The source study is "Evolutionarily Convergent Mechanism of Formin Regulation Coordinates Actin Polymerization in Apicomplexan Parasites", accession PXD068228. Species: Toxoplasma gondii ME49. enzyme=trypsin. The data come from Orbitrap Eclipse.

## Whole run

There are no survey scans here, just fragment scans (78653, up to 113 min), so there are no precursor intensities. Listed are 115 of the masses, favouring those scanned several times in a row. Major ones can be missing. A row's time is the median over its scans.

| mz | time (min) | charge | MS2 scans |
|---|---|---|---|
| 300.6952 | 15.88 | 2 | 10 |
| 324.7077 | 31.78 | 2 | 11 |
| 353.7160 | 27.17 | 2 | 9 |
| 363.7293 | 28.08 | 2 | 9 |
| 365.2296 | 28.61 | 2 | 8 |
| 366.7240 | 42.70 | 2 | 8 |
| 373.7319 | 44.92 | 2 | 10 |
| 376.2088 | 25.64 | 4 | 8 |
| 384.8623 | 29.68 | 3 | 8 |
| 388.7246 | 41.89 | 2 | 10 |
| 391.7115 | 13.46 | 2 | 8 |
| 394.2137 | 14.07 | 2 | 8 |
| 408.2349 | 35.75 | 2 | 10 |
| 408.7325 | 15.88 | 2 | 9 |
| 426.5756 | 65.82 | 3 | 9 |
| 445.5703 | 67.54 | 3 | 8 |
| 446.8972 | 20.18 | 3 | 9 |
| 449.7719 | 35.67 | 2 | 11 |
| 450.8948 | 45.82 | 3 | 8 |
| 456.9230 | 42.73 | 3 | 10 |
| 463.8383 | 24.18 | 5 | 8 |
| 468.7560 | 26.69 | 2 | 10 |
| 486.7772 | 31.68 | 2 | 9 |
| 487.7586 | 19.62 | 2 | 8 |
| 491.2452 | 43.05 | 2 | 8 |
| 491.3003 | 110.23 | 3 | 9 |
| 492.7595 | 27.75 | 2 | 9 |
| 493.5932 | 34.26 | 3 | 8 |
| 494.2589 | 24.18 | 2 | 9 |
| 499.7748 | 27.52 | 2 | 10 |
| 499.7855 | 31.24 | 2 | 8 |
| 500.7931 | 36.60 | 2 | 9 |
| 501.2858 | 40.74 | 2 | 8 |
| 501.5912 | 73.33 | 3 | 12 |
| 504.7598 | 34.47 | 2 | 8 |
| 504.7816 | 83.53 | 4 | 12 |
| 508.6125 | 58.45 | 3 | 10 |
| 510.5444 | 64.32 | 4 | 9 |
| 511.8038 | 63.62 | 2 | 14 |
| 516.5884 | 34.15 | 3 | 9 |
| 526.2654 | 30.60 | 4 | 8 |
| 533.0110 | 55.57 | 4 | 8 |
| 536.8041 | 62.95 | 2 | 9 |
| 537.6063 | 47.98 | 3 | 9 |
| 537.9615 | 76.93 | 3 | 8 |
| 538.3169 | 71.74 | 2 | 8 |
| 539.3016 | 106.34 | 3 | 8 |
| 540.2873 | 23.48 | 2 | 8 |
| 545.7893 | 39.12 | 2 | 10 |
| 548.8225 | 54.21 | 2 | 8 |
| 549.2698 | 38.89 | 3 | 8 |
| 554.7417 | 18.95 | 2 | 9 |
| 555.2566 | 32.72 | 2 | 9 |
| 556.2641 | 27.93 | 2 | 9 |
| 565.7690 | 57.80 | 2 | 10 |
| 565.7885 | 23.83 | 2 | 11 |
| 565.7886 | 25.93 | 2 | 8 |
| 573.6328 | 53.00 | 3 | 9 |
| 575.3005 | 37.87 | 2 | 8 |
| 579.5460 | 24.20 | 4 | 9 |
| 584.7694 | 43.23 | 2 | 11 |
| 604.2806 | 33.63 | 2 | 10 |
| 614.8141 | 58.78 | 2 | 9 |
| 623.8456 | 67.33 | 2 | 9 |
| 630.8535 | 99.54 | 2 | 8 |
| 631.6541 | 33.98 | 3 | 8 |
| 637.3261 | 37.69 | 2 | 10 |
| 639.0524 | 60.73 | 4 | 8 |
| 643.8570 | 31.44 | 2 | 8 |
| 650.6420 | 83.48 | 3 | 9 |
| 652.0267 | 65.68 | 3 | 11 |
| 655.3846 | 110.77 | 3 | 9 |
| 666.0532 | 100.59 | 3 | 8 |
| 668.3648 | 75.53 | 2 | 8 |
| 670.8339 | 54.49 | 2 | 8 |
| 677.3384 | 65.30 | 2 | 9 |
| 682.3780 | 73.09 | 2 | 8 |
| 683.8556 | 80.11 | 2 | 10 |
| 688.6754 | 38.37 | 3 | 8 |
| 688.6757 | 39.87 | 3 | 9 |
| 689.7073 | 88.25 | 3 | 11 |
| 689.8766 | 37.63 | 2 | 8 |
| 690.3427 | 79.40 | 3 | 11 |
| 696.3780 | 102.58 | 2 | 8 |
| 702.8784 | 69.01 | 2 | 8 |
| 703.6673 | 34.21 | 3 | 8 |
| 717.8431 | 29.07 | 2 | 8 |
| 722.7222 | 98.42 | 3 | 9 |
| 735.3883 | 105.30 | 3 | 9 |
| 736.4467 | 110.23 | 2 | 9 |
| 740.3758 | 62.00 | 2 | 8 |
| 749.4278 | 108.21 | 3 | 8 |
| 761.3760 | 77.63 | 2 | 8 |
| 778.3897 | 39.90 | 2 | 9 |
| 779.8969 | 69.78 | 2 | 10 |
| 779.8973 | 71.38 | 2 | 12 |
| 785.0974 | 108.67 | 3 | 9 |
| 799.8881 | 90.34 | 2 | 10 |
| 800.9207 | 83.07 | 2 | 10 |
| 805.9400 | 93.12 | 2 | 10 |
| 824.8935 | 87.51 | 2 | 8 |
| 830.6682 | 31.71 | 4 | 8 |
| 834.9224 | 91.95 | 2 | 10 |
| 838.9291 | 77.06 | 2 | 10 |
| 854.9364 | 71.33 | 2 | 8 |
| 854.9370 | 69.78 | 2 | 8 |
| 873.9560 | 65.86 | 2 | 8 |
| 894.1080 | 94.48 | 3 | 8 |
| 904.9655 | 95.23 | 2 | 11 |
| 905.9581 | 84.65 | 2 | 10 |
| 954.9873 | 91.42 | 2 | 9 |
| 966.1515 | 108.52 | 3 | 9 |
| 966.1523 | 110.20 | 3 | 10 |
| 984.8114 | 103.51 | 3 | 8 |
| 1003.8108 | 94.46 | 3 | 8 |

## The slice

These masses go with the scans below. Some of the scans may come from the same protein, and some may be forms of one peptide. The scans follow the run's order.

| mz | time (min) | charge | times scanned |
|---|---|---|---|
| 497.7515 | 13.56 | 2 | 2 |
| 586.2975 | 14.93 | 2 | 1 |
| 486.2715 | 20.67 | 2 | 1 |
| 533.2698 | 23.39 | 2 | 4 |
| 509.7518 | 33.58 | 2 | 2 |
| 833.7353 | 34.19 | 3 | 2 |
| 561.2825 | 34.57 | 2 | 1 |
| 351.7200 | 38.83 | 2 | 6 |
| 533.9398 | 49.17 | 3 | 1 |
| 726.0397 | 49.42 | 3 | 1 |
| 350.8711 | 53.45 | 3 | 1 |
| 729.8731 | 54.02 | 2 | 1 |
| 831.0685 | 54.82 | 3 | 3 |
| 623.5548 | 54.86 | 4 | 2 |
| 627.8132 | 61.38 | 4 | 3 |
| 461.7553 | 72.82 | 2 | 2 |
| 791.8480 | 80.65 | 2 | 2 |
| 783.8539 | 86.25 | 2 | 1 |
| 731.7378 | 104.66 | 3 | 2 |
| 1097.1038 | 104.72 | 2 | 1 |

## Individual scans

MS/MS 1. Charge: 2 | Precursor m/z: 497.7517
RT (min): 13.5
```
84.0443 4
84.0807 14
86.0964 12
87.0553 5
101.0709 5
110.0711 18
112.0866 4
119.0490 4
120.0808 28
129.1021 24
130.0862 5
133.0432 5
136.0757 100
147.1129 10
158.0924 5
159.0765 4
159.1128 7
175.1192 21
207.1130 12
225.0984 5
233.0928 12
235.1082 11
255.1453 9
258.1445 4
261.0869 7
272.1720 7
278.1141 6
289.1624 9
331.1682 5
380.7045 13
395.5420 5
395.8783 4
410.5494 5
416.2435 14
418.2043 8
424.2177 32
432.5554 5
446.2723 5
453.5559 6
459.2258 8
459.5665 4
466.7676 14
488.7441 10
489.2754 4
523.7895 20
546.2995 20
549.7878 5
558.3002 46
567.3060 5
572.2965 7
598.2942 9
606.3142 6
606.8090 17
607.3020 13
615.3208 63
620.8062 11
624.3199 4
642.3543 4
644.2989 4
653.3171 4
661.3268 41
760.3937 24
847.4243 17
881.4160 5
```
Top candidate: FSVDKENR, probability 99%
Assignments: 84.0443 is imm. E-H2O, 84.0807 is imm. K-NH3, 87.0553 is imm. N, 112.0866 is imm. R-NH3, 120.0808 is imm. F, 158.0924 is y1-NH3, 175.1192 is y1, 207.1130 is a2, 235.1082 is b2, 289.1624 is y2, 331.1682 is y5^2+, 380.7045 is y6^2+, 418.2043 is y3, 424.2177 is y7^2+, 488.7441 is precursor-H2O^2+, 546.2995 is y4, 644.2989 is y5-NH3, 661.3268 is y5, 760.3937 is y6, 847.4243 is y7

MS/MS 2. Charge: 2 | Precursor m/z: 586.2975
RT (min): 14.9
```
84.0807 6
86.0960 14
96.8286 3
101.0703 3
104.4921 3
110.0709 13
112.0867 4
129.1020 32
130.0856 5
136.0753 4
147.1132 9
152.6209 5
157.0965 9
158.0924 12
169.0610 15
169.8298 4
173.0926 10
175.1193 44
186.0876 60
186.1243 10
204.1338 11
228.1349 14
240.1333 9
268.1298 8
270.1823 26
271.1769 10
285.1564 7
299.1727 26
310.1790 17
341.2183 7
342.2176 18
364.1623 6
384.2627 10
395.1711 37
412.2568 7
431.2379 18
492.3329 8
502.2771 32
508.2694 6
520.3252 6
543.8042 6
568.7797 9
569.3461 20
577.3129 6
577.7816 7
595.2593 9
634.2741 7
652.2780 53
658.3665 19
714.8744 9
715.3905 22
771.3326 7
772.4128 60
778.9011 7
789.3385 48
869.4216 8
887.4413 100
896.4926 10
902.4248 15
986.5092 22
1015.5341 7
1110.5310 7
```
Top candidate: ANVDGGGVAGGAAR, probability 98%
Assignments: 112.0867 is imm. R-NH3, 129.1020 is int GV-CO, 157.0965 is int GV, 158.0924 is a2, 169.0610 is b2-NH3, 175.1193 is y1, 186.0876 is b2, 228.1349 is int GVA, 268.1298 is b3-NH3, 285.1564 is b3, 431.2379 is y5, 502.2771 is y6, 577.7816 is precursor-NH3^2+, 658.3665 is y8, 715.3905 is y9, 772.4128 is y10, 869.4216 is y11-H2O, 887.4413 is y11, 986.5092 is y12

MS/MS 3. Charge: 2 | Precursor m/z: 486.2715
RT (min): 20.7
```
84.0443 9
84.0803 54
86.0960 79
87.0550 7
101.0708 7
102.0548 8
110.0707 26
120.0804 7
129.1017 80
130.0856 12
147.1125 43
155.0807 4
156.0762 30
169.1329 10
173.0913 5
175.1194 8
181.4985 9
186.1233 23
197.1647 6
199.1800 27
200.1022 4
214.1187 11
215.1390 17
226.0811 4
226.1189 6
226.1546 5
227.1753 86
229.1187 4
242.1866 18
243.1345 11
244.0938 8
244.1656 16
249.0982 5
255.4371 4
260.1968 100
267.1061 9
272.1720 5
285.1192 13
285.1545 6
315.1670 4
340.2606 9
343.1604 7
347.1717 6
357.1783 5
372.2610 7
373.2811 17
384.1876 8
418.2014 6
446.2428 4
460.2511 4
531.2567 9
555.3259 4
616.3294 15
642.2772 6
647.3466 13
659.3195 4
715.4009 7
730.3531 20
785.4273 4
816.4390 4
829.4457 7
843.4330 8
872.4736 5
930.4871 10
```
Top candidate: KLAQFVEH, probability 99%
Assignments: 84.0443 is imm. E-H2O, 84.0803 is imm. K-NH3, 86.0960 is imm. L/I, 101.0708 is imm. Q, 102.0548 is imm. E, 110.0707 is imm. H, 120.0804 is imm. F, 156.0762 is y1, 242.1866 is b2, 267.1061 is y2-H2O, 285.1192 is y2, 347.1717 is int AQF, 384.1876 is y3, 446.2428 is int AQFV, 531.2567 is y4, 659.3195 is y5, 730.3531 is y6, 843.4330 is y7
Looks chimeric with: IENVATNVEDKPK (3+, m/z 486.26): 147.1125 is y1, 243.1345 is b2, 244.1656 is y2, 357.1783 is b3, 372.2610 is y3, 616.3294 is y5, 715.4009 is y6, 829.4457 is y7, 930.4871 is y8

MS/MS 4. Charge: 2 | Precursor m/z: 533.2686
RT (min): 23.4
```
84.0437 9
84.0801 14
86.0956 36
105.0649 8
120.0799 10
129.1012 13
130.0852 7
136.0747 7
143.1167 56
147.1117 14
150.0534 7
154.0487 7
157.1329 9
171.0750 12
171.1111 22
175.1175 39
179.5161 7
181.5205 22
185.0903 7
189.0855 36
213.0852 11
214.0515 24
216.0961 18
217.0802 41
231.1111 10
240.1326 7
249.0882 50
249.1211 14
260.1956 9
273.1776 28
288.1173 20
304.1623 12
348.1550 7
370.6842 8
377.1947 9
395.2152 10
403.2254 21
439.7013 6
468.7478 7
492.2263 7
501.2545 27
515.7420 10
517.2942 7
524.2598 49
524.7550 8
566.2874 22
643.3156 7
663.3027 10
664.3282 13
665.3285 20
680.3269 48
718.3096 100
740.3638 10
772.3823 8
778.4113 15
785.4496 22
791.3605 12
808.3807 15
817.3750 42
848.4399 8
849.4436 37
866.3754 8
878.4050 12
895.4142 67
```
Top candidate: GLSQNYVER, probability 99%
Assignments: 84.0437 is imm. E-H2O, 86.0956 is imm. L/I, 136.0747 is imm. Y, 143.1167 is a2, 171.1111 is b2, 175.1175 is y1, 240.1326 is b3-H2O, 304.1623 is y2, 403.2254 is y3, 439.7013 is y7-NH3^2+, 524.2598 is precursor-H2O^2+, 524.7550 is precursor-NH3^2+, 566.2874 is y4, 663.3027 is b6, 680.3269 is y5, 791.3605 is y6-NH3, 808.3807 is y6, 895.4142 is y7
Looks chimeric with: TM[Oxidation]VPEDAMR (2+, m/z 533.24): 249.0882 is b2, 348.1550 is b3, 377.1947 is y3, 718.3096 is y6, 817.3750 is y7

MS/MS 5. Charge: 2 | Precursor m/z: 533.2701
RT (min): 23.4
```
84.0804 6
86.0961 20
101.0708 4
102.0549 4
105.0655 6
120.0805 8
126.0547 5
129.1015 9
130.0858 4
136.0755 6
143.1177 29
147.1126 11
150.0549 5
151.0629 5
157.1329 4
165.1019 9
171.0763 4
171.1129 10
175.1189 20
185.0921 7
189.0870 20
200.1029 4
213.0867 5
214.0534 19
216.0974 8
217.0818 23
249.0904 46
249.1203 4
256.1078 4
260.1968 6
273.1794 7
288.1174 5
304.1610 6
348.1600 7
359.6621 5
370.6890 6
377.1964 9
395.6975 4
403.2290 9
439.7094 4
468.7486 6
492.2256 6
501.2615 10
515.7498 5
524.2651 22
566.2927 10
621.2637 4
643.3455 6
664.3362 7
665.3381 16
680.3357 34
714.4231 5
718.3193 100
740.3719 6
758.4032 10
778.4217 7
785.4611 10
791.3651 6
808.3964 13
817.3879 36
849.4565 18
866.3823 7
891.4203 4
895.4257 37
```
The same precursor as scan 4 and at about the same time. Shared peaks include that scan's b2, y1, y2, y3, y4, y5, y6 and y7.
Top candidate: GLSQNYVER, probability 99%
Assignments: 86.0961 is imm. L/I, 101.0708 is imm. Q, 102.0549 is imm. E, 136.0755 is imm. Y, 143.1177 is a2, 171.1129 is b2, 175.1189 is y1, 304.1610 is y2, 395.6975 is y6-H2O^2+, 403.2290 is y3, 524.2651 is precursor-H2O^2+, 566.2927 is y4, 680.3357 is y5, 791.3651 is y6-NH3, 808.3964 is y6, 891.4203 is b8, 895.4257 is y7
Looks chimeric with: TM[Oxidation]VPEDAMR (2+, m/z 533.24): 249.0904 is b2, 348.1600 is b3, 377.1964 is y3, 492.2256 is y4, 621.2637 is y5, 718.3193 is y6, 817.3879 is y7

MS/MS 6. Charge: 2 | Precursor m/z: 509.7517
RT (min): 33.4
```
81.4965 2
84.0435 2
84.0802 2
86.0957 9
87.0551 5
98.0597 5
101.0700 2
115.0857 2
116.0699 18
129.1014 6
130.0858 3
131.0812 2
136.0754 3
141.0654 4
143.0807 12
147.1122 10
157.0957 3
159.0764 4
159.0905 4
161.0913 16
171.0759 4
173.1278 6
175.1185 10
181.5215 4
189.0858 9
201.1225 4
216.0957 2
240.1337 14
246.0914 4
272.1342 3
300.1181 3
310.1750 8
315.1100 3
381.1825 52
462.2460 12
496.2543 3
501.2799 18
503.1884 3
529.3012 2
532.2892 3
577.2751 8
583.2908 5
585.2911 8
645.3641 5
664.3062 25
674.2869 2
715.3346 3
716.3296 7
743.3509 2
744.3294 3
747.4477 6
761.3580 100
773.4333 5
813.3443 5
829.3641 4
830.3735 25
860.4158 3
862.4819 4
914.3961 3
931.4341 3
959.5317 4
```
Top candidate: GTVPSDWTR, probability 99%
Assignments: 131.0812 is a2, 141.0654 is b2-H2O, 159.0764 is b2, 159.0905 is imm. W, 173.1278 is int TV-CO, 175.1185 is y1, 201.1225 is int TV, 240.1337 is b3-H2O, 300.1181 is int PSD, 381.1825 is y6^2+, 462.2460 is y3, 577.2751 is y4, 664.3062 is y5, 743.3509 is y6-H2O, 744.3294 is y6-NH3, 761.3580 is y6

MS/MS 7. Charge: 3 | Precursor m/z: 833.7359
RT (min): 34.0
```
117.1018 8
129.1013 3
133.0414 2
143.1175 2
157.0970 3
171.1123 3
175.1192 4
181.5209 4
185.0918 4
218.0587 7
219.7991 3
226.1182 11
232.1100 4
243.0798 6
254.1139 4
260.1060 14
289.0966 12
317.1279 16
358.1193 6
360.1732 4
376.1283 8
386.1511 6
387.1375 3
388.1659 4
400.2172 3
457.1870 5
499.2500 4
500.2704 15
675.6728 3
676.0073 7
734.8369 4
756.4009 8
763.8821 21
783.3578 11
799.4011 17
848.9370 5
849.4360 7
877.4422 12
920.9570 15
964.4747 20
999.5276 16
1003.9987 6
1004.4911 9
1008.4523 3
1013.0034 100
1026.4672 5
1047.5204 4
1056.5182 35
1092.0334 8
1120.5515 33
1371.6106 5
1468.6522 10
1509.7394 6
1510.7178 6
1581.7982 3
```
Top candidate: VC[Carbamidomethyl]GASPSSGVAPVSEDSRPTQAPSR, probability 99%
Assignments: 129.1013 is int GV-CO, 133.0414 is imm. C(cam), 143.1175 is int VA-CO, 157.0970 is int GV, 171.1123 is int VA, 175.1192 is y1, 185.0918 is int SP, 218.0587 is int C[Carbamidomethyl]G, 232.1100 is a2, 260.1060 is b2, 289.0966 is int C[Carbamidomethyl]GA, 317.1279 is b3, 360.1732 is a4, 376.1283 is int C[Carbamidomethyl]GAS, 388.1659 is b4, 457.1870 is b5-H2O, 499.2500 is int PSSGVA, 500.2704 is y9^2+, 756.4009 is y7, 763.8821 is y14^2+, 799.4011 is y15^2+, 848.9370 is y16^2+, 849.4360 is y16^2+ iso1, 877.4422 is y17^2+, 920.9570 is y18^2+, 964.4747 is y19^2+, 999.5276 is y9, 1003.9987 is y20-H2O^2+, 1004.4911 is y20-NH3^2+, 1013.0034 is y20^2+, 1026.4672 is b21-H2O^2+, 1047.5204 is y21-H2O^2+, 1056.5182 is y21^2+, 1092.0334 is y22^2+, 1120.5515 is y23^2+, 1509.7394 is y14-NH3

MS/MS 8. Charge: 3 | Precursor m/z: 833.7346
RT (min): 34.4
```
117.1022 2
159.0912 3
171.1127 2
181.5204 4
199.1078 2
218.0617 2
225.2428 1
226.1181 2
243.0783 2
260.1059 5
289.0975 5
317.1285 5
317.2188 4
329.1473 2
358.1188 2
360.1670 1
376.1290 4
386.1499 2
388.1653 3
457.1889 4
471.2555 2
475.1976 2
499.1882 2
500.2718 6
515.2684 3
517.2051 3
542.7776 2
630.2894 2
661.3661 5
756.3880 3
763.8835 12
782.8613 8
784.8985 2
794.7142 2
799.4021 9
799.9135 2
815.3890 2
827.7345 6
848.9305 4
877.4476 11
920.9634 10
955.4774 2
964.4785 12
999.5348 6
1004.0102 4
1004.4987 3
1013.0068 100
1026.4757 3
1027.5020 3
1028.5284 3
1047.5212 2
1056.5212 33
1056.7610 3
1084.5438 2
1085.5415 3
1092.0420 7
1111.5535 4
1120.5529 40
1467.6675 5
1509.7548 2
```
The same precursor as scan 7 and at about the same time. Recurring here: that scan's y16^2+, y17^2+, y18^2+, y19^2+, y20^2+, y21^2+, y22^2+ and y23^2+.
Top candidate: VC[Carbamidomethyl]GASPSSGVAPVSEDSRPTQAPSR, probability 99%
Assignments: 171.1127 is int VA, 199.1078 is int PT, 218.0617 is int C[Carbamidomethyl]G, 260.1059 is b2, 289.0975 is int C[Carbamidomethyl]GA, 317.1285 is b3, 329.1473 is int PSSG, 376.1290 is int C[Carbamidomethyl]GAS, 388.1653 is b4, 457.1889 is b5-H2O, 475.1976 is b5, 500.2718 is y9^2+, 763.8835 is y14^2+, 799.4021 is y15^2+, 827.7345 is precursor-H2O^3+, 848.9305 is y16^2+, 877.4476 is y17^2+, 920.9634 is y18^2+, 955.4774 is y19-H2O^2+, 964.4785 is y19^2+, 999.5348 is y9, 1004.4987 is y20-NH3^2+, 1013.0068 is y20^2+, 1026.4757 is b21-H2O^2+, 1047.5212 is y21-H2O^2+, 1056.5212 is y21^2+, 1092.0420 is y22^2+, 1111.5535 is y23-H2O^2+, 1120.5529 is y23^2+

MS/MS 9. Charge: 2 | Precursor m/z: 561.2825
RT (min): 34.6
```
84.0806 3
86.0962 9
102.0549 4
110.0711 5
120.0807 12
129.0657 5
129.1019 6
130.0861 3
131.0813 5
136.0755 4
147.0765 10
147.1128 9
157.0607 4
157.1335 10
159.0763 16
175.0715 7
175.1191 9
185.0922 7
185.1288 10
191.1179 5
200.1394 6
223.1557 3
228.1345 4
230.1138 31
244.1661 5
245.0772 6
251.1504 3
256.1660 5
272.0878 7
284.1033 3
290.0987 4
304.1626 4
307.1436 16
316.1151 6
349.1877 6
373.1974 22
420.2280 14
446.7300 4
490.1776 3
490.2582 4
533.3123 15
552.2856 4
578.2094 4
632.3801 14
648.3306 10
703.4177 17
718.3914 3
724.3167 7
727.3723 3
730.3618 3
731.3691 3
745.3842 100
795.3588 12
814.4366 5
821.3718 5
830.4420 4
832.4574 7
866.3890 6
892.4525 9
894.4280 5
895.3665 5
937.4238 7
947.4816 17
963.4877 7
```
Top candidate: SAAFPSASVER, probability 99%
Assignments: 102.0549 is imm. E, 120.0807 is imm. F, 131.0813 is a2, 159.0763 is b2, 175.1191 is y1, 185.0922 is int PS, 230.1138 is b3, 304.1626 is y2, 373.1974 is y7^2+, 446.7300 is y8^2+, 490.2582 is y4, 648.3306 is y6, 727.3723 is y7-H2O, 745.3842 is y7, 892.4525 is y8, 963.4877 is y9

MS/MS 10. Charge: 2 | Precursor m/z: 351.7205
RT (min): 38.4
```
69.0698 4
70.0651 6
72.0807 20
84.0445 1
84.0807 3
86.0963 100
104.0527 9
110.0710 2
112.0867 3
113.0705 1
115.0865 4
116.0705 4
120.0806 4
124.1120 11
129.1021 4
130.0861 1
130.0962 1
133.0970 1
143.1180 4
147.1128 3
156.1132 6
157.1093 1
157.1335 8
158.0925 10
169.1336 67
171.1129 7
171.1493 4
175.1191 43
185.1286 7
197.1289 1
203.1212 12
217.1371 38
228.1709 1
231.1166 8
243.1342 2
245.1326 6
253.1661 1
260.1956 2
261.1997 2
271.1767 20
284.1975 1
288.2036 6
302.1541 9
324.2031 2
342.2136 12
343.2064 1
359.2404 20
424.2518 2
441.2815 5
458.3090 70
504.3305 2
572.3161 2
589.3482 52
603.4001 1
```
Top candidate: unidentified

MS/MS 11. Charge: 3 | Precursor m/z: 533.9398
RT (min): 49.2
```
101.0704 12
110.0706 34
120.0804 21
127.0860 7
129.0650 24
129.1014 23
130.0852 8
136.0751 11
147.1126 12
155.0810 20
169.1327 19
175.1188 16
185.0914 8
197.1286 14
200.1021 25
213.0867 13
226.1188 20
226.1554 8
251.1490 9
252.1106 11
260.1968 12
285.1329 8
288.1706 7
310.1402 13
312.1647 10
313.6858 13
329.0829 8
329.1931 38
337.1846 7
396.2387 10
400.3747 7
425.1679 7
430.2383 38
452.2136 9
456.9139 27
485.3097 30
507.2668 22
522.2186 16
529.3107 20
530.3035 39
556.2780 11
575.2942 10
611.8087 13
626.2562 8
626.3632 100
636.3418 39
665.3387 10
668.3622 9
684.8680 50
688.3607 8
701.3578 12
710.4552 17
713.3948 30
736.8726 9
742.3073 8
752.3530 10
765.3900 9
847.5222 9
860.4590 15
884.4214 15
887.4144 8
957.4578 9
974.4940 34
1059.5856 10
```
Top candidate: AGAAAFHNFSPVTPGR, probability 99%
Assignments: 101.0704 is a2, 110.0706 is imm. H, 120.0804 is imm. F, 127.0860 is int PG-CO, 129.0650 is b2, 155.0810 is int PG, 169.1327 is int PV-CO, 175.1188 is y1, 185.0914 is int SP, 197.1286 is int PV, 200.1021 is b3, 252.1106 is int HN, 285.1329 is int FH, 312.1647 is y3-NH3, 313.6858 is y6^2+, 329.1931 is y3, 430.2383 is y4, 529.3107 is y5, 556.2780 is y10^2+, 626.3632 is y6, 665.3387 is y12^2+, 713.3948 is y7, 860.4590 is y8, 887.4144 is b9, 974.4940 is y9

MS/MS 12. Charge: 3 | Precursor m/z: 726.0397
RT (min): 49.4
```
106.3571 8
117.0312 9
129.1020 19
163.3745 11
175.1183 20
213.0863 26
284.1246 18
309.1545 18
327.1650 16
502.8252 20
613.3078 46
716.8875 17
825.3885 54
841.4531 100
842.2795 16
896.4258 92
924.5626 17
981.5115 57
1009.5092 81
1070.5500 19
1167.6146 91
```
Top candidate: RADAGAAPDALPTQPQEAQLR, probability 90%
Assignments: 175.1183 is y1, 213.0863 is int PD, 284.1246 is int APD, 309.1545 is int PTQ-H2O, 327.1650 is int PTQ, 613.3078 is b7, 825.3885 is b9, 841.4531 is y7, 896.4258 is b10, 981.5115 is a11, 1009.5092 is b11, 1167.6146 is y10

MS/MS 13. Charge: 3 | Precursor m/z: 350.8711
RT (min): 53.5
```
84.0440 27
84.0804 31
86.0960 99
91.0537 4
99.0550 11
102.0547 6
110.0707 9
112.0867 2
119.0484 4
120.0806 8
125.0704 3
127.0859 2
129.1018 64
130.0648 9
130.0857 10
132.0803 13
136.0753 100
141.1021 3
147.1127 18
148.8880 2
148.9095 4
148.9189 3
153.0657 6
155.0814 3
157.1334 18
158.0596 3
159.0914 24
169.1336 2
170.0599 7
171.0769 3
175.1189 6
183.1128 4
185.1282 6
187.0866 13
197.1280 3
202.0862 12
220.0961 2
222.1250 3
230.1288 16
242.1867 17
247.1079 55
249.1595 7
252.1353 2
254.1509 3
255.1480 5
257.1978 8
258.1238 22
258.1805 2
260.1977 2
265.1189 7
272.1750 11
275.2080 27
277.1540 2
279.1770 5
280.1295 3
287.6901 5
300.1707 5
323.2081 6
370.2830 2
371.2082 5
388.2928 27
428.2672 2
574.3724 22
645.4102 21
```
Top candidate: EYLAWLKK, probability 99%
Assignments: 84.0440 is imm. E-H2O, 84.0804 is imm. K-NH3, 86.0960 is imm. L/I, 102.0547 is a1, 129.1018 is y1-H2O, 130.0857 is y1-NH3, 136.0753 is imm. Y, 147.1127 is y1, 157.1334 is int LA-CO, 159.0914 is imm. W, 185.1282 is int LA, 230.1288 is int AW-CO, 242.1867 is int LK, 249.1595 is int YL-CO, 257.1978 is y2-H2O, 258.1238 is int AW, 258.1805 is y2-NH3, 265.1189 is a2, 272.1750 is int WL-CO, 275.2080 is y2, 277.1540 is int YL, 279.1770 is y4-NH3^2+, 287.6901 is y4^2+, 300.1707 is int WL, 323.2081 is y5^2+, 370.2830 is y3-H2O, 371.2082 is int LAW, 388.2928 is y3, 428.2672 is int WLK, 574.3724 is y4, 645.4102 is y5

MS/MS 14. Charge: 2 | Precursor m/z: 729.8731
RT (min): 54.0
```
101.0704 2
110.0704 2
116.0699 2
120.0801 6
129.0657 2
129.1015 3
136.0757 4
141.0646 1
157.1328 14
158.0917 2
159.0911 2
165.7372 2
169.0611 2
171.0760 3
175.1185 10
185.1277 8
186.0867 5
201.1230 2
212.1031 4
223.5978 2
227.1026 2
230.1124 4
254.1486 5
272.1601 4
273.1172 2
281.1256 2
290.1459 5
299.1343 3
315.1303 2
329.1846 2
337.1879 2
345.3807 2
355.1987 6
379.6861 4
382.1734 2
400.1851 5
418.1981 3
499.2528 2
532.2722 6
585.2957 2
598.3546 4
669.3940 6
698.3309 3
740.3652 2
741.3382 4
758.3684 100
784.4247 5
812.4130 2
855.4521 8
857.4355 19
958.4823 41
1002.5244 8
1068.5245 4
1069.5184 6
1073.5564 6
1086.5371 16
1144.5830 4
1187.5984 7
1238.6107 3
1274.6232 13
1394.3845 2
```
Top candidate: ALSTQTVPELEDR, probability 99%
Assignments: 101.0704 is imm. Q, 157.1328 is a2, 158.0917 is y1-NH3, 175.1185 is y1, 185.1277 is b2, 201.1230 is int LS, 212.1031 is int TQ-H2O, 227.1026 is int PE, 230.1124 is int TQ, 254.1486 is b3-H2O, 272.1601 is b3, 273.1172 is y2-NH3, 290.1459 is y2, 355.1987 is b4-H2O, 379.6861 is y6^2+, 532.2722 is y4, 740.3652 is y6-H2O, 741.3382 is y6-NH3, 758.3684 is y6, 857.4355 is y7, 958.4823 is y8, 1068.5245 is y9-H2O, 1069.5184 is y9-NH3, 1086.5371 is y9, 1187.5984 is y10, 1274.6232 is y11

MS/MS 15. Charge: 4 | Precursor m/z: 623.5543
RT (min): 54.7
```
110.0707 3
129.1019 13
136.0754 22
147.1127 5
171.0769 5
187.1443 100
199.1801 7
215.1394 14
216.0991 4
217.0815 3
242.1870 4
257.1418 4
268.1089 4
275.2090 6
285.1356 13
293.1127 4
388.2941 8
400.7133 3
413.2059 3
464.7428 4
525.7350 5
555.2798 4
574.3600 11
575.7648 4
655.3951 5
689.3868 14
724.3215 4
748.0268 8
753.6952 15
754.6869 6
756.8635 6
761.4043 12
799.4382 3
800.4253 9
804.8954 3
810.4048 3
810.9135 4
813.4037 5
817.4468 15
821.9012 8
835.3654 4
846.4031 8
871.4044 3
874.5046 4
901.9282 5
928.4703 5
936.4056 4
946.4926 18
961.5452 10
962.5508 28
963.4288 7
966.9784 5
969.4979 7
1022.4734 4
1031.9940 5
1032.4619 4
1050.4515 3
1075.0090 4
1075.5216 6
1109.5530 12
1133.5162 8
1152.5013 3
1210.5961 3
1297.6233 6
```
Top candidate: TIQSEIQHEQSTYEQDADLKK, probability 99%
Assignments: 110.0707 is imm. H, 129.1019 is y1-H2O, 136.0754 is imm. Y, 147.1127 is y1, 187.1443 is a2, 215.1394 is b2, 216.0991 is int QS, 217.0815 is int SE, 242.1870 is int LK, 275.2090 is y2, 293.1127 is int YE, 388.2941 is y3, 400.7133 is y7-NH3^2+, 413.2059 is b4-NH3, 464.7428 is y8-H2O^2+, 555.2798 is y9^2+, 574.3600 is y5, 689.3868 is y6, 799.4382 is y7-H2O, 800.4253 is b7, 817.4468 is y7, 846.4031 is y14^2+, 901.9282 is b15^2+, 928.4703 is y8-H2O, 946.4926 is y8, 966.9784 is y16^2+, 1022.4734 is y17-H2O^2+, 1075.0090 is y18^2+, 1109.5530 is y9, 1210.5961 is y10, 1297.6233 is y11

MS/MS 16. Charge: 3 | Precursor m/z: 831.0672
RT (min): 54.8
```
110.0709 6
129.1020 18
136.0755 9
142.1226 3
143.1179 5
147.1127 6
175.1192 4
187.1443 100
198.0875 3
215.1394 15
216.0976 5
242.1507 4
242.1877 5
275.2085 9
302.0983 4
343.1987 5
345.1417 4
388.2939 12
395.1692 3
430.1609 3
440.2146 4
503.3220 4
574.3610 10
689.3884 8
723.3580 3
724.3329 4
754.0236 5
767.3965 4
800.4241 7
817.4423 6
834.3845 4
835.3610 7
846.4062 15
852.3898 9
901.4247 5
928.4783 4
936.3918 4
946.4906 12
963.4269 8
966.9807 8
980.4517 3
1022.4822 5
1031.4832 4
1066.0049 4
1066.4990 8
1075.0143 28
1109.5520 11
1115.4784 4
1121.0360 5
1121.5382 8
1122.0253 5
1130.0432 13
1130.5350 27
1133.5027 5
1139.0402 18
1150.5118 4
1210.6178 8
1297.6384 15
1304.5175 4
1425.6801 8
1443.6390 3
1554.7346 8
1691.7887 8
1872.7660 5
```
The same neutral mass as scan 15, in a different charge state and at about the same time. Recurring here: that scan's y7, y8, y9, y10, y11, y14^2+, y16^2+ and y18^2+.
Top candidate: TIQSEIQHEQSTYEQDADLKK, probability 99%
Assignments: 110.0709 is imm. H, 129.1020 is y1-H2O, 136.0755 is imm. Y, 147.1127 is y1, 187.1443 is a2, 198.0875 is int QS-H2O, 215.1394 is b2, 216.0976 is int QS, 242.1507 is int IQ, 242.1877 is int LK, 275.2085 is y2, 302.0983 is int DAD, 343.1987 is b3, 345.1417 is int QSE, 388.2939 is y3, 395.1692 is int QHE, 430.1609 is int QDAD, 503.3220 is y4, 574.3610 is y5, 689.3884 is y6, 800.4241 is b7, 817.4423 is y7, 846.4062 is y14^2+, 901.4247 is y15-H2O^2+, 928.4783 is y8-H2O, 946.4906 is y8, 966.9807 is y16^2+, 1022.4822 is y17-H2O^2+, 1031.4832 is y17^2+, 1066.0049 is y18-H2O^2+, 1066.4990 is b9, 1075.0143 is y18^2+, 1109.5520 is y9, 1130.0432 is y19-H2O^2+, 1130.5350 is y19-NH3^2+, 1139.0402 is y19^2+, 1210.6178 is y10, 1297.6384 is y11, 1425.6801 is y12, 1554.7346 is y13, 1691.7887 is y14

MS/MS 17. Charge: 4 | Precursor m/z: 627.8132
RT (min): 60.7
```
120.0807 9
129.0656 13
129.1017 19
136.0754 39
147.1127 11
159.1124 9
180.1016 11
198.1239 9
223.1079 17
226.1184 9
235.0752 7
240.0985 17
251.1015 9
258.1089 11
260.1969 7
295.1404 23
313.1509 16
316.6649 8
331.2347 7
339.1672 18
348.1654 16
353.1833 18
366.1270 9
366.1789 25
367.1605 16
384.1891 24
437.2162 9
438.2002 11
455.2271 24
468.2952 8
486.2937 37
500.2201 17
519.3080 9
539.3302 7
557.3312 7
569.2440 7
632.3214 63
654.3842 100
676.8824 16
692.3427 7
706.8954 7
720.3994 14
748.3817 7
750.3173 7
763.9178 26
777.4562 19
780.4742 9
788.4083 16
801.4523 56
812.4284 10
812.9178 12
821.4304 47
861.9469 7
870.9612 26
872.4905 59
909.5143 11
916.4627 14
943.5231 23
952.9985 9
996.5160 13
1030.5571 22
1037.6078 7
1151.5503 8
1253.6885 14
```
Top candidate: EQIM[Oxidation]SYVDSSVTDKELQAHAIK, probability 99%
Assignments: 129.1017 is y1-H2O, 136.0754 is imm. Y, 147.1127 is y1, 240.0985 is b2-H2O, 258.1089 is b2, 260.1969 is y2, 331.2347 is y3, 353.1833 is b3-H2O, 468.2952 is y4, 500.2201 is b4-H2O, 519.3080 is y9^2+, 539.3302 is y5, 676.8824 is y12^2+, 720.3994 is y13^2+, 750.3173 is b6-H2O, 763.9178 is y14^2+, 780.4742 is y7, 812.4284 is y15-H2O^2+, 812.9178 is y15-NH3^2+, 821.4304 is y15^2+, 861.9469 is y16-H2O^2+, 870.9612 is y16^2+, 909.5143 is y8, 1037.6078 is y9, 1253.6885 is y11

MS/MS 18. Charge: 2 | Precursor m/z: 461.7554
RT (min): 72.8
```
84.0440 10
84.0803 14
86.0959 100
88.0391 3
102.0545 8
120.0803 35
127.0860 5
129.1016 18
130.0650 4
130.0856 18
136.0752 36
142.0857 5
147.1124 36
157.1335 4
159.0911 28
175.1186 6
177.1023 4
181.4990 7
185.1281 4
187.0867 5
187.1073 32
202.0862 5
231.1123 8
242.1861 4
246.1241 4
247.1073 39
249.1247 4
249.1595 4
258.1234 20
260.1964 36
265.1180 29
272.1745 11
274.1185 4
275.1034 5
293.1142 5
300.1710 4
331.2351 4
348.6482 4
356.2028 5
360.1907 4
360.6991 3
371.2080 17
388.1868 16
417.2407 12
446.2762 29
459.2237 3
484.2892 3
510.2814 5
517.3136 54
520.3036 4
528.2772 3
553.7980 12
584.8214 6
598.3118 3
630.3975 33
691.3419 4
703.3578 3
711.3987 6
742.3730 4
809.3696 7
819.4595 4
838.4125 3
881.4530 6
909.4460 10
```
Relative to scan 13, the neutral mass is about 128.10 Da lighter. Shared peaks include scan 13's y1. Shifted by that mass: scan 13's y3 to 260.1964 (y2 here), y4 to 446.2762 (y3 here), y5 to 517.3136 (y4 here).
Top candidate: EYLAWLK, probability 99%
Assignments: 84.0440 is imm. E-H2O, 84.0803 is imm. K-NH3, 86.0959 is imm. L/I, 102.0545 is a1, 129.1016 is y1-H2O, 130.0856 is y1-NH3, 136.0752 is imm. Y, 147.1124 is y1, 157.1335 is int LA-CO, 159.0911 is imm. W, 185.1281 is int LA, 242.1861 is y2-H2O, 258.1234 is int AW, 260.1964 is y2, 265.1180 is a2, 272.1745 is int WL-CO, 275.1034 is b2-H2O, 293.1142 is b2, 300.1710 is int WL, 371.2080 is int LAW, 388.1868 is b3-H2O, 446.2762 is y3, 459.2237 is b4-H2O, 484.2892 is int LAWL, 517.3136 is y4, 630.3975 is y5

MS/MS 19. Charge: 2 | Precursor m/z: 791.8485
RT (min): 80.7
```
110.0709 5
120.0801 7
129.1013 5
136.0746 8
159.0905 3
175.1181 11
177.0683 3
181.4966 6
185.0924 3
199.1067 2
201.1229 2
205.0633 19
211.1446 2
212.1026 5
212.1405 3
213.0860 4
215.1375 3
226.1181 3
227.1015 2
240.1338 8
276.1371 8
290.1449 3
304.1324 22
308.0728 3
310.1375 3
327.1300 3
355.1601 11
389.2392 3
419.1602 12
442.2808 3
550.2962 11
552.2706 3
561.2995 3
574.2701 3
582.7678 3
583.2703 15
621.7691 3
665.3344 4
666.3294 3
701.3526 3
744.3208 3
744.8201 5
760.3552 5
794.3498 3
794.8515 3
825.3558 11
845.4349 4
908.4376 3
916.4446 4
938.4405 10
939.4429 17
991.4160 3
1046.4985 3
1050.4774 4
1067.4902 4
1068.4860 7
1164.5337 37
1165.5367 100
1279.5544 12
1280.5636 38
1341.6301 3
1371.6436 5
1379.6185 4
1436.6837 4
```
Top candidate: M[Oxidation]GVDPELC[Carbamidomethyl]DFIDR, probability 99%
Assignments: 120.0801 is imm. F, 175.1181 is y1, 177.0683 is a2, 205.0633 is b2, 240.1338 is b3-CH4SO, 276.1371 is a3, 290.1449 is y2, 304.1324 is b3, 355.1601 is b4-CH4SO, 419.1602 is b4, 550.2962 is y4, 582.7678 is y9^2+, 665.3344 is y5, 825.3558 is y6, 938.4405 is y7, 1067.4902 is y8, 1164.5337 is y9, 1279.5544 is y10

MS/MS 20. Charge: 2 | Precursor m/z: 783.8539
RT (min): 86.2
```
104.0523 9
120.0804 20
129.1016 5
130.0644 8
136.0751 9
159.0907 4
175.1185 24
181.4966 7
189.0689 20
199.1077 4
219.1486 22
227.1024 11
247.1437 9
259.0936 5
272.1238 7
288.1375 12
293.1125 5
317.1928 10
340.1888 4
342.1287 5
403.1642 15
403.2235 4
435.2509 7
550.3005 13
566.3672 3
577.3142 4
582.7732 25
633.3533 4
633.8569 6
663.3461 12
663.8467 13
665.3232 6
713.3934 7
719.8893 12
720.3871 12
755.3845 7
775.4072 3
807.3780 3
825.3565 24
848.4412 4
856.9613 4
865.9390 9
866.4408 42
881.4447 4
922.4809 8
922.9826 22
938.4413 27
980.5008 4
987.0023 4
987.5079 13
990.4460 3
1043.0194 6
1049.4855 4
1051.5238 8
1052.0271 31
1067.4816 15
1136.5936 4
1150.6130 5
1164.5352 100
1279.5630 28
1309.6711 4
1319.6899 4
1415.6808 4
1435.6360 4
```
Against scan 19, the neutral mass is about 15.99 Da lighter. The peaks in common include scan 19's y4, y5, y6, y7, y8, y9, y9^2+ and y10. Moved by the same mass: that scan's b2 to 189.0689, b3 to 288.1375, b4 to 403.1642.
Top candidate: MGVDPELC[Carbamidomethyl]DFIDR, probability 99%
Assignments: 104.0523 is imm. M, 120.0804 is imm. F, 175.1185 is y1, 189.0689 is b2, 199.1077 is int PE-CO, 227.1024 is int PE, 272.1238 is int GVD, 288.1375 is b3, 340.1888 is int PEL, 342.1287 is int DPE, 403.1642 is b4, 550.3005 is y4, 582.7732 is y9^2+, 665.3232 is y5, 825.3565 is y6, 938.4413 is y7, 1067.4816 is y8, 1164.5352 is y9, 1279.5630 is y10

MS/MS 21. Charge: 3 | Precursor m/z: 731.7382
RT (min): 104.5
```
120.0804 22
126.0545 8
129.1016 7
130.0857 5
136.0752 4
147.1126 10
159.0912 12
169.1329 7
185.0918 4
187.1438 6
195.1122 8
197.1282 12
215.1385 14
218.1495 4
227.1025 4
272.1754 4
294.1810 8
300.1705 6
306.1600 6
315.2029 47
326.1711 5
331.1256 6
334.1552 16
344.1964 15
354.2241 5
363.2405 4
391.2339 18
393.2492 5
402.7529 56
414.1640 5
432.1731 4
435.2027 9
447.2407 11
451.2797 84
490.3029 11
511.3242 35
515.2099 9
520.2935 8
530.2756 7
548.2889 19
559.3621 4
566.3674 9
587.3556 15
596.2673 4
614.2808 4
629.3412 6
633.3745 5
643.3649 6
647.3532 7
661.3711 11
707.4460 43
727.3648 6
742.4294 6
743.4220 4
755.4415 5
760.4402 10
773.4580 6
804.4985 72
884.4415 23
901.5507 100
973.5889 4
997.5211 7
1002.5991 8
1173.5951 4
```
Top candidate: LTFWLVGGTDTTPPPVPVPAK, probability 99%
Assignments: 120.0804 is imm. F, 129.1016 is y1-H2O, 130.0857 is y1-NH3, 147.1126 is y1, 159.0912 is imm. W, 187.1438 is a2, 195.1122 is int PP, 197.1282 is b2-H2O, 215.1385 is b2, 218.1495 is y2, 272.1754 is int WL-CO, 294.1810 is int PPV, 300.1705 is int WL, 306.1600 is int FW-CO, 315.2029 is y3, 331.1256 is int GGTD, 334.1552 is int FW, 344.1964 is b3-H2O, 354.2241 is y7^2+, 391.2339 is int PPPV, 393.2492 is int PVPV, 402.7529 is y8^2+, 435.2027 is int TFW, 447.2407 is int FWL, 451.2797 is y9^2+, 490.3029 is int PPVPV, 511.3242 is y5, 520.2935 is a4, 530.2756 is b4-H2O, 548.2889 is b4, 587.3556 is int PPPVPV, 633.3745 is a5, 643.3649 is b5-H2O, 661.3711 is b5, 707.4460 is y7, 742.4294 is b6-H2O, 760.4402 is b6, 804.4985 is y8, 901.5507 is y9, 1002.5991 is y10, 1173.5951 is b11-H2O

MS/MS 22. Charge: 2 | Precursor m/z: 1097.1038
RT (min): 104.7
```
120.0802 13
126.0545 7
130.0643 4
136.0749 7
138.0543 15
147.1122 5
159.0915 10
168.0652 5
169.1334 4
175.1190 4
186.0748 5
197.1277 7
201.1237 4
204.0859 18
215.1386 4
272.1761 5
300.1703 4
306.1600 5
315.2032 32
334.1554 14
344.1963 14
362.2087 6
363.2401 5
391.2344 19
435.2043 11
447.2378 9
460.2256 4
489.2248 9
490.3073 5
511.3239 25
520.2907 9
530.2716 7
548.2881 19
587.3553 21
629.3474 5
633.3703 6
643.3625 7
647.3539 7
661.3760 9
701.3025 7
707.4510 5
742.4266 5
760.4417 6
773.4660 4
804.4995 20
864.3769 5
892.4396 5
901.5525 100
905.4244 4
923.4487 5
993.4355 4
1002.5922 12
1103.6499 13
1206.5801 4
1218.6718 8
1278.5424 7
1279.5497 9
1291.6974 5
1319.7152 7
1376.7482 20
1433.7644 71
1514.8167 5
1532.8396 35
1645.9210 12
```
Same neutral mass as scan 21, at another charge and at about the same time. The peaks in common include scan 21's b6, y1, y3, y5, y7, y8, y9 and y10.
Top candidate: LTFWLVGGTDTTPPPVPVPAK, probability 99%
Assignments: 120.0802 is imm. F, 147.1122 is y1, 159.0915 is imm. W, 197.1277 is b2-H2O, 201.1237 is y2-NH3, 215.1386 is b2, 272.1761 is int WL-CO, 300.1703 is int WL, 306.1600 is int FW-CO, 315.2032 is y3, 334.1554 is int FW, 344.1963 is b3-H2O, 362.2087 is b3, 391.2344 is int PPPV, 435.2043 is int TFW, 447.2378 is int FWL, 490.3073 is int PPVPV, 511.3239 is y5, 520.2907 is a4, 530.2716 is b4-H2O, 548.2881 is b4, 587.3553 is int PPPVPV, 643.3625 is b5-H2O, 661.3760 is b5, 707.4510 is y7, 742.4266 is b6-H2O, 760.4417 is b6, 804.4995 is y8, 901.5525 is y9, 1002.5922 is y10, 1103.6499 is y11, 1218.6718 is y12, 1319.7152 is y13, 1376.7482 is y14, 1433.7644 is y15, 1514.8167 is y16-H2O, 1532.8396 is y16, 1645.9210 is y17

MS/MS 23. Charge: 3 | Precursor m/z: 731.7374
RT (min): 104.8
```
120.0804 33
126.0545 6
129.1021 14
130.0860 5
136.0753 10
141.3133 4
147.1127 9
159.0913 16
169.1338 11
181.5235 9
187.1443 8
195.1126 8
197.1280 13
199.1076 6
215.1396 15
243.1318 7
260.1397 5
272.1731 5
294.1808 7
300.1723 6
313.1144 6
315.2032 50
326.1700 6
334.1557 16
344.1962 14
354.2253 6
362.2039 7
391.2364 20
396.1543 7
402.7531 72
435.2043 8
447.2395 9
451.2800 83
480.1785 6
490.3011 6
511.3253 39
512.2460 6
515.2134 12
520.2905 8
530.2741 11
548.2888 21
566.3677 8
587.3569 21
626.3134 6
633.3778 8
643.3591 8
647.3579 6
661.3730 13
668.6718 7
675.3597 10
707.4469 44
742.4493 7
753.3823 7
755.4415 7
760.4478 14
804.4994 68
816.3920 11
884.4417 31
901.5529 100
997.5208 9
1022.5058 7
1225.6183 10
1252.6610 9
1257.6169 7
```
The same precursor as scan 21 and at about the same time. The peaks in common include scan 21's y3, y5, y7, y7^2+, y8, y8^2+, y9 and y9^2+.
Top candidate: LTFWLVGGTDTTPPPVPVPAK, probability 99%
Assignments: 120.0804 is imm. F, 129.1021 is y1-H2O, 130.0860 is y1-NH3, 147.1127 is y1, 159.0913 is imm. W, 187.1443 is a2, 195.1126 is int PP, 197.1280 is b2-H2O, 199.1076 is int TP, 215.1396 is b2, 294.1808 is int PPV, 300.1723 is int WL, 315.2032 is y3, 334.1557 is int FW, 344.1962 is b3-H2O, 354.2253 is y7^2+, 391.2364 is int PPPV, 402.7531 is y8^2+, 435.2043 is int TFW, 447.2395 is int FWL, 451.2800 is y9^2+, 490.3011 is int PPVPV, 511.3253 is y5, 520.2905 is a4, 530.2741 is b4-H2O, 548.2888 is b4, 587.3569 is int PPPVPV, 633.3778 is a5, 643.3591 is b5-H2O, 661.3730 is b5, 707.4469 is y7, 760.4478 is b6, 804.4994 is y8, 901.5529 is y9

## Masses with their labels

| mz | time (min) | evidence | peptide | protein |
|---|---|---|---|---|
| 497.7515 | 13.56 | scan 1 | FSVDKENR | Glycoprotein (A0A125YXQ7) |
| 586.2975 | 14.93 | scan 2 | ANVDGGGVAGGAAR | RNA recognition motif-containing protein (S8FAB3) |
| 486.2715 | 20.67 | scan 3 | KLAQFVEH | Glycoprotein (A0A125YXQ7) |
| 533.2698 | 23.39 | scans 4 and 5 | GLSQNYVER | RNA recognition motif-containing protein (S8FAB3) |
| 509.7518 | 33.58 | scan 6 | GTVPSDWTR | Uncharacterized protein (S8GDR1) |
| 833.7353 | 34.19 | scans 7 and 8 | VC[Carbamidomethyl]GASPSSGVAPVSEDSRPTQAPSR | RNA recognition motif-containing protein (S8FAB3) |
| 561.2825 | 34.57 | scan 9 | SAAFPSASVER | RNA recognition motif-containing protein (S8FAB3) |
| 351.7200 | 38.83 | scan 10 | not assigned | - |
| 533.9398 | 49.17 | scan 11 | AGAAAFHNFSPVTPGR | RNA recognition motif-containing protein (S8FAB3) |
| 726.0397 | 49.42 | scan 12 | RADAGAAPDALPTQPQEAQLR | RNA recognition motif-containing protein (S8FAB3) |
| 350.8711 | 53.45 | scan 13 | EYLAWLKK | Glycoprotein (A0A125YXQ7) |
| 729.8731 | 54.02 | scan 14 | ALSTQTVPELEDR | RNA recognition motif-containing protein (S8FAB3) |
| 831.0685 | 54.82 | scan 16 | TIQSEIQHEQSTYEQDADLKK | Glycoprotein (A0A125YXQ7) |
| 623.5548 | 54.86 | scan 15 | TIQSEIQHEQSTYEQDADLKK | Glycoprotein (A0A125YXQ7) |
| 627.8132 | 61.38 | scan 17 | EQIM[Oxidation]SYVDSSVTDKELQAHAIK | Uncharacterized protein (S8GDR1) |
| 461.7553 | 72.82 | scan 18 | EYLAWLK | Glycoprotein (A0A125YXQ7) |
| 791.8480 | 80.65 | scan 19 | M[Oxidation]GVDPELC[Carbamidomethyl]DFIDR | Glycoprotein (A0A125YXQ7) |
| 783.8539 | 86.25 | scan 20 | MGVDPELC[Carbamidomethyl]DFIDR | Glycoprotein (A0A125YXQ7) |
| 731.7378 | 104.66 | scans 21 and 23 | LTFWLVGGTDTTPPPVPVPAK | Uncharacterized protein (S8GDR1) |
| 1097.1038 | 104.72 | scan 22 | LTFWLVGGTDTTPPPVPVPAK | Uncharacterized protein (S8GDR1) |

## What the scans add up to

- Scans 1, 3, 13, 15, 16, 18, 19 and 20: 6 peptides of Glycoprotein (TGME49_214790, A0A125YXQ7). These scans cover residues 103-123 and 248-283 of its 283 residues.
- Scans 2, 4, 5, 7, 8, 9, 11, 12 and 14: 7 peptides of RNA recognition motif-containing protein (TGME49_254210, S8FAB3). These scans cover residues 123-133, 356-380, 487-507, 706-718, 756-771 and 793-815 of its 1123 residues.
- Scans 6, 17, 21, 22 and 23: 3 peptides of Uncharacterized protein (TGME49_214220, S8GDR1). These scans cover residues 111-131 and 147-177 of its 212 residues.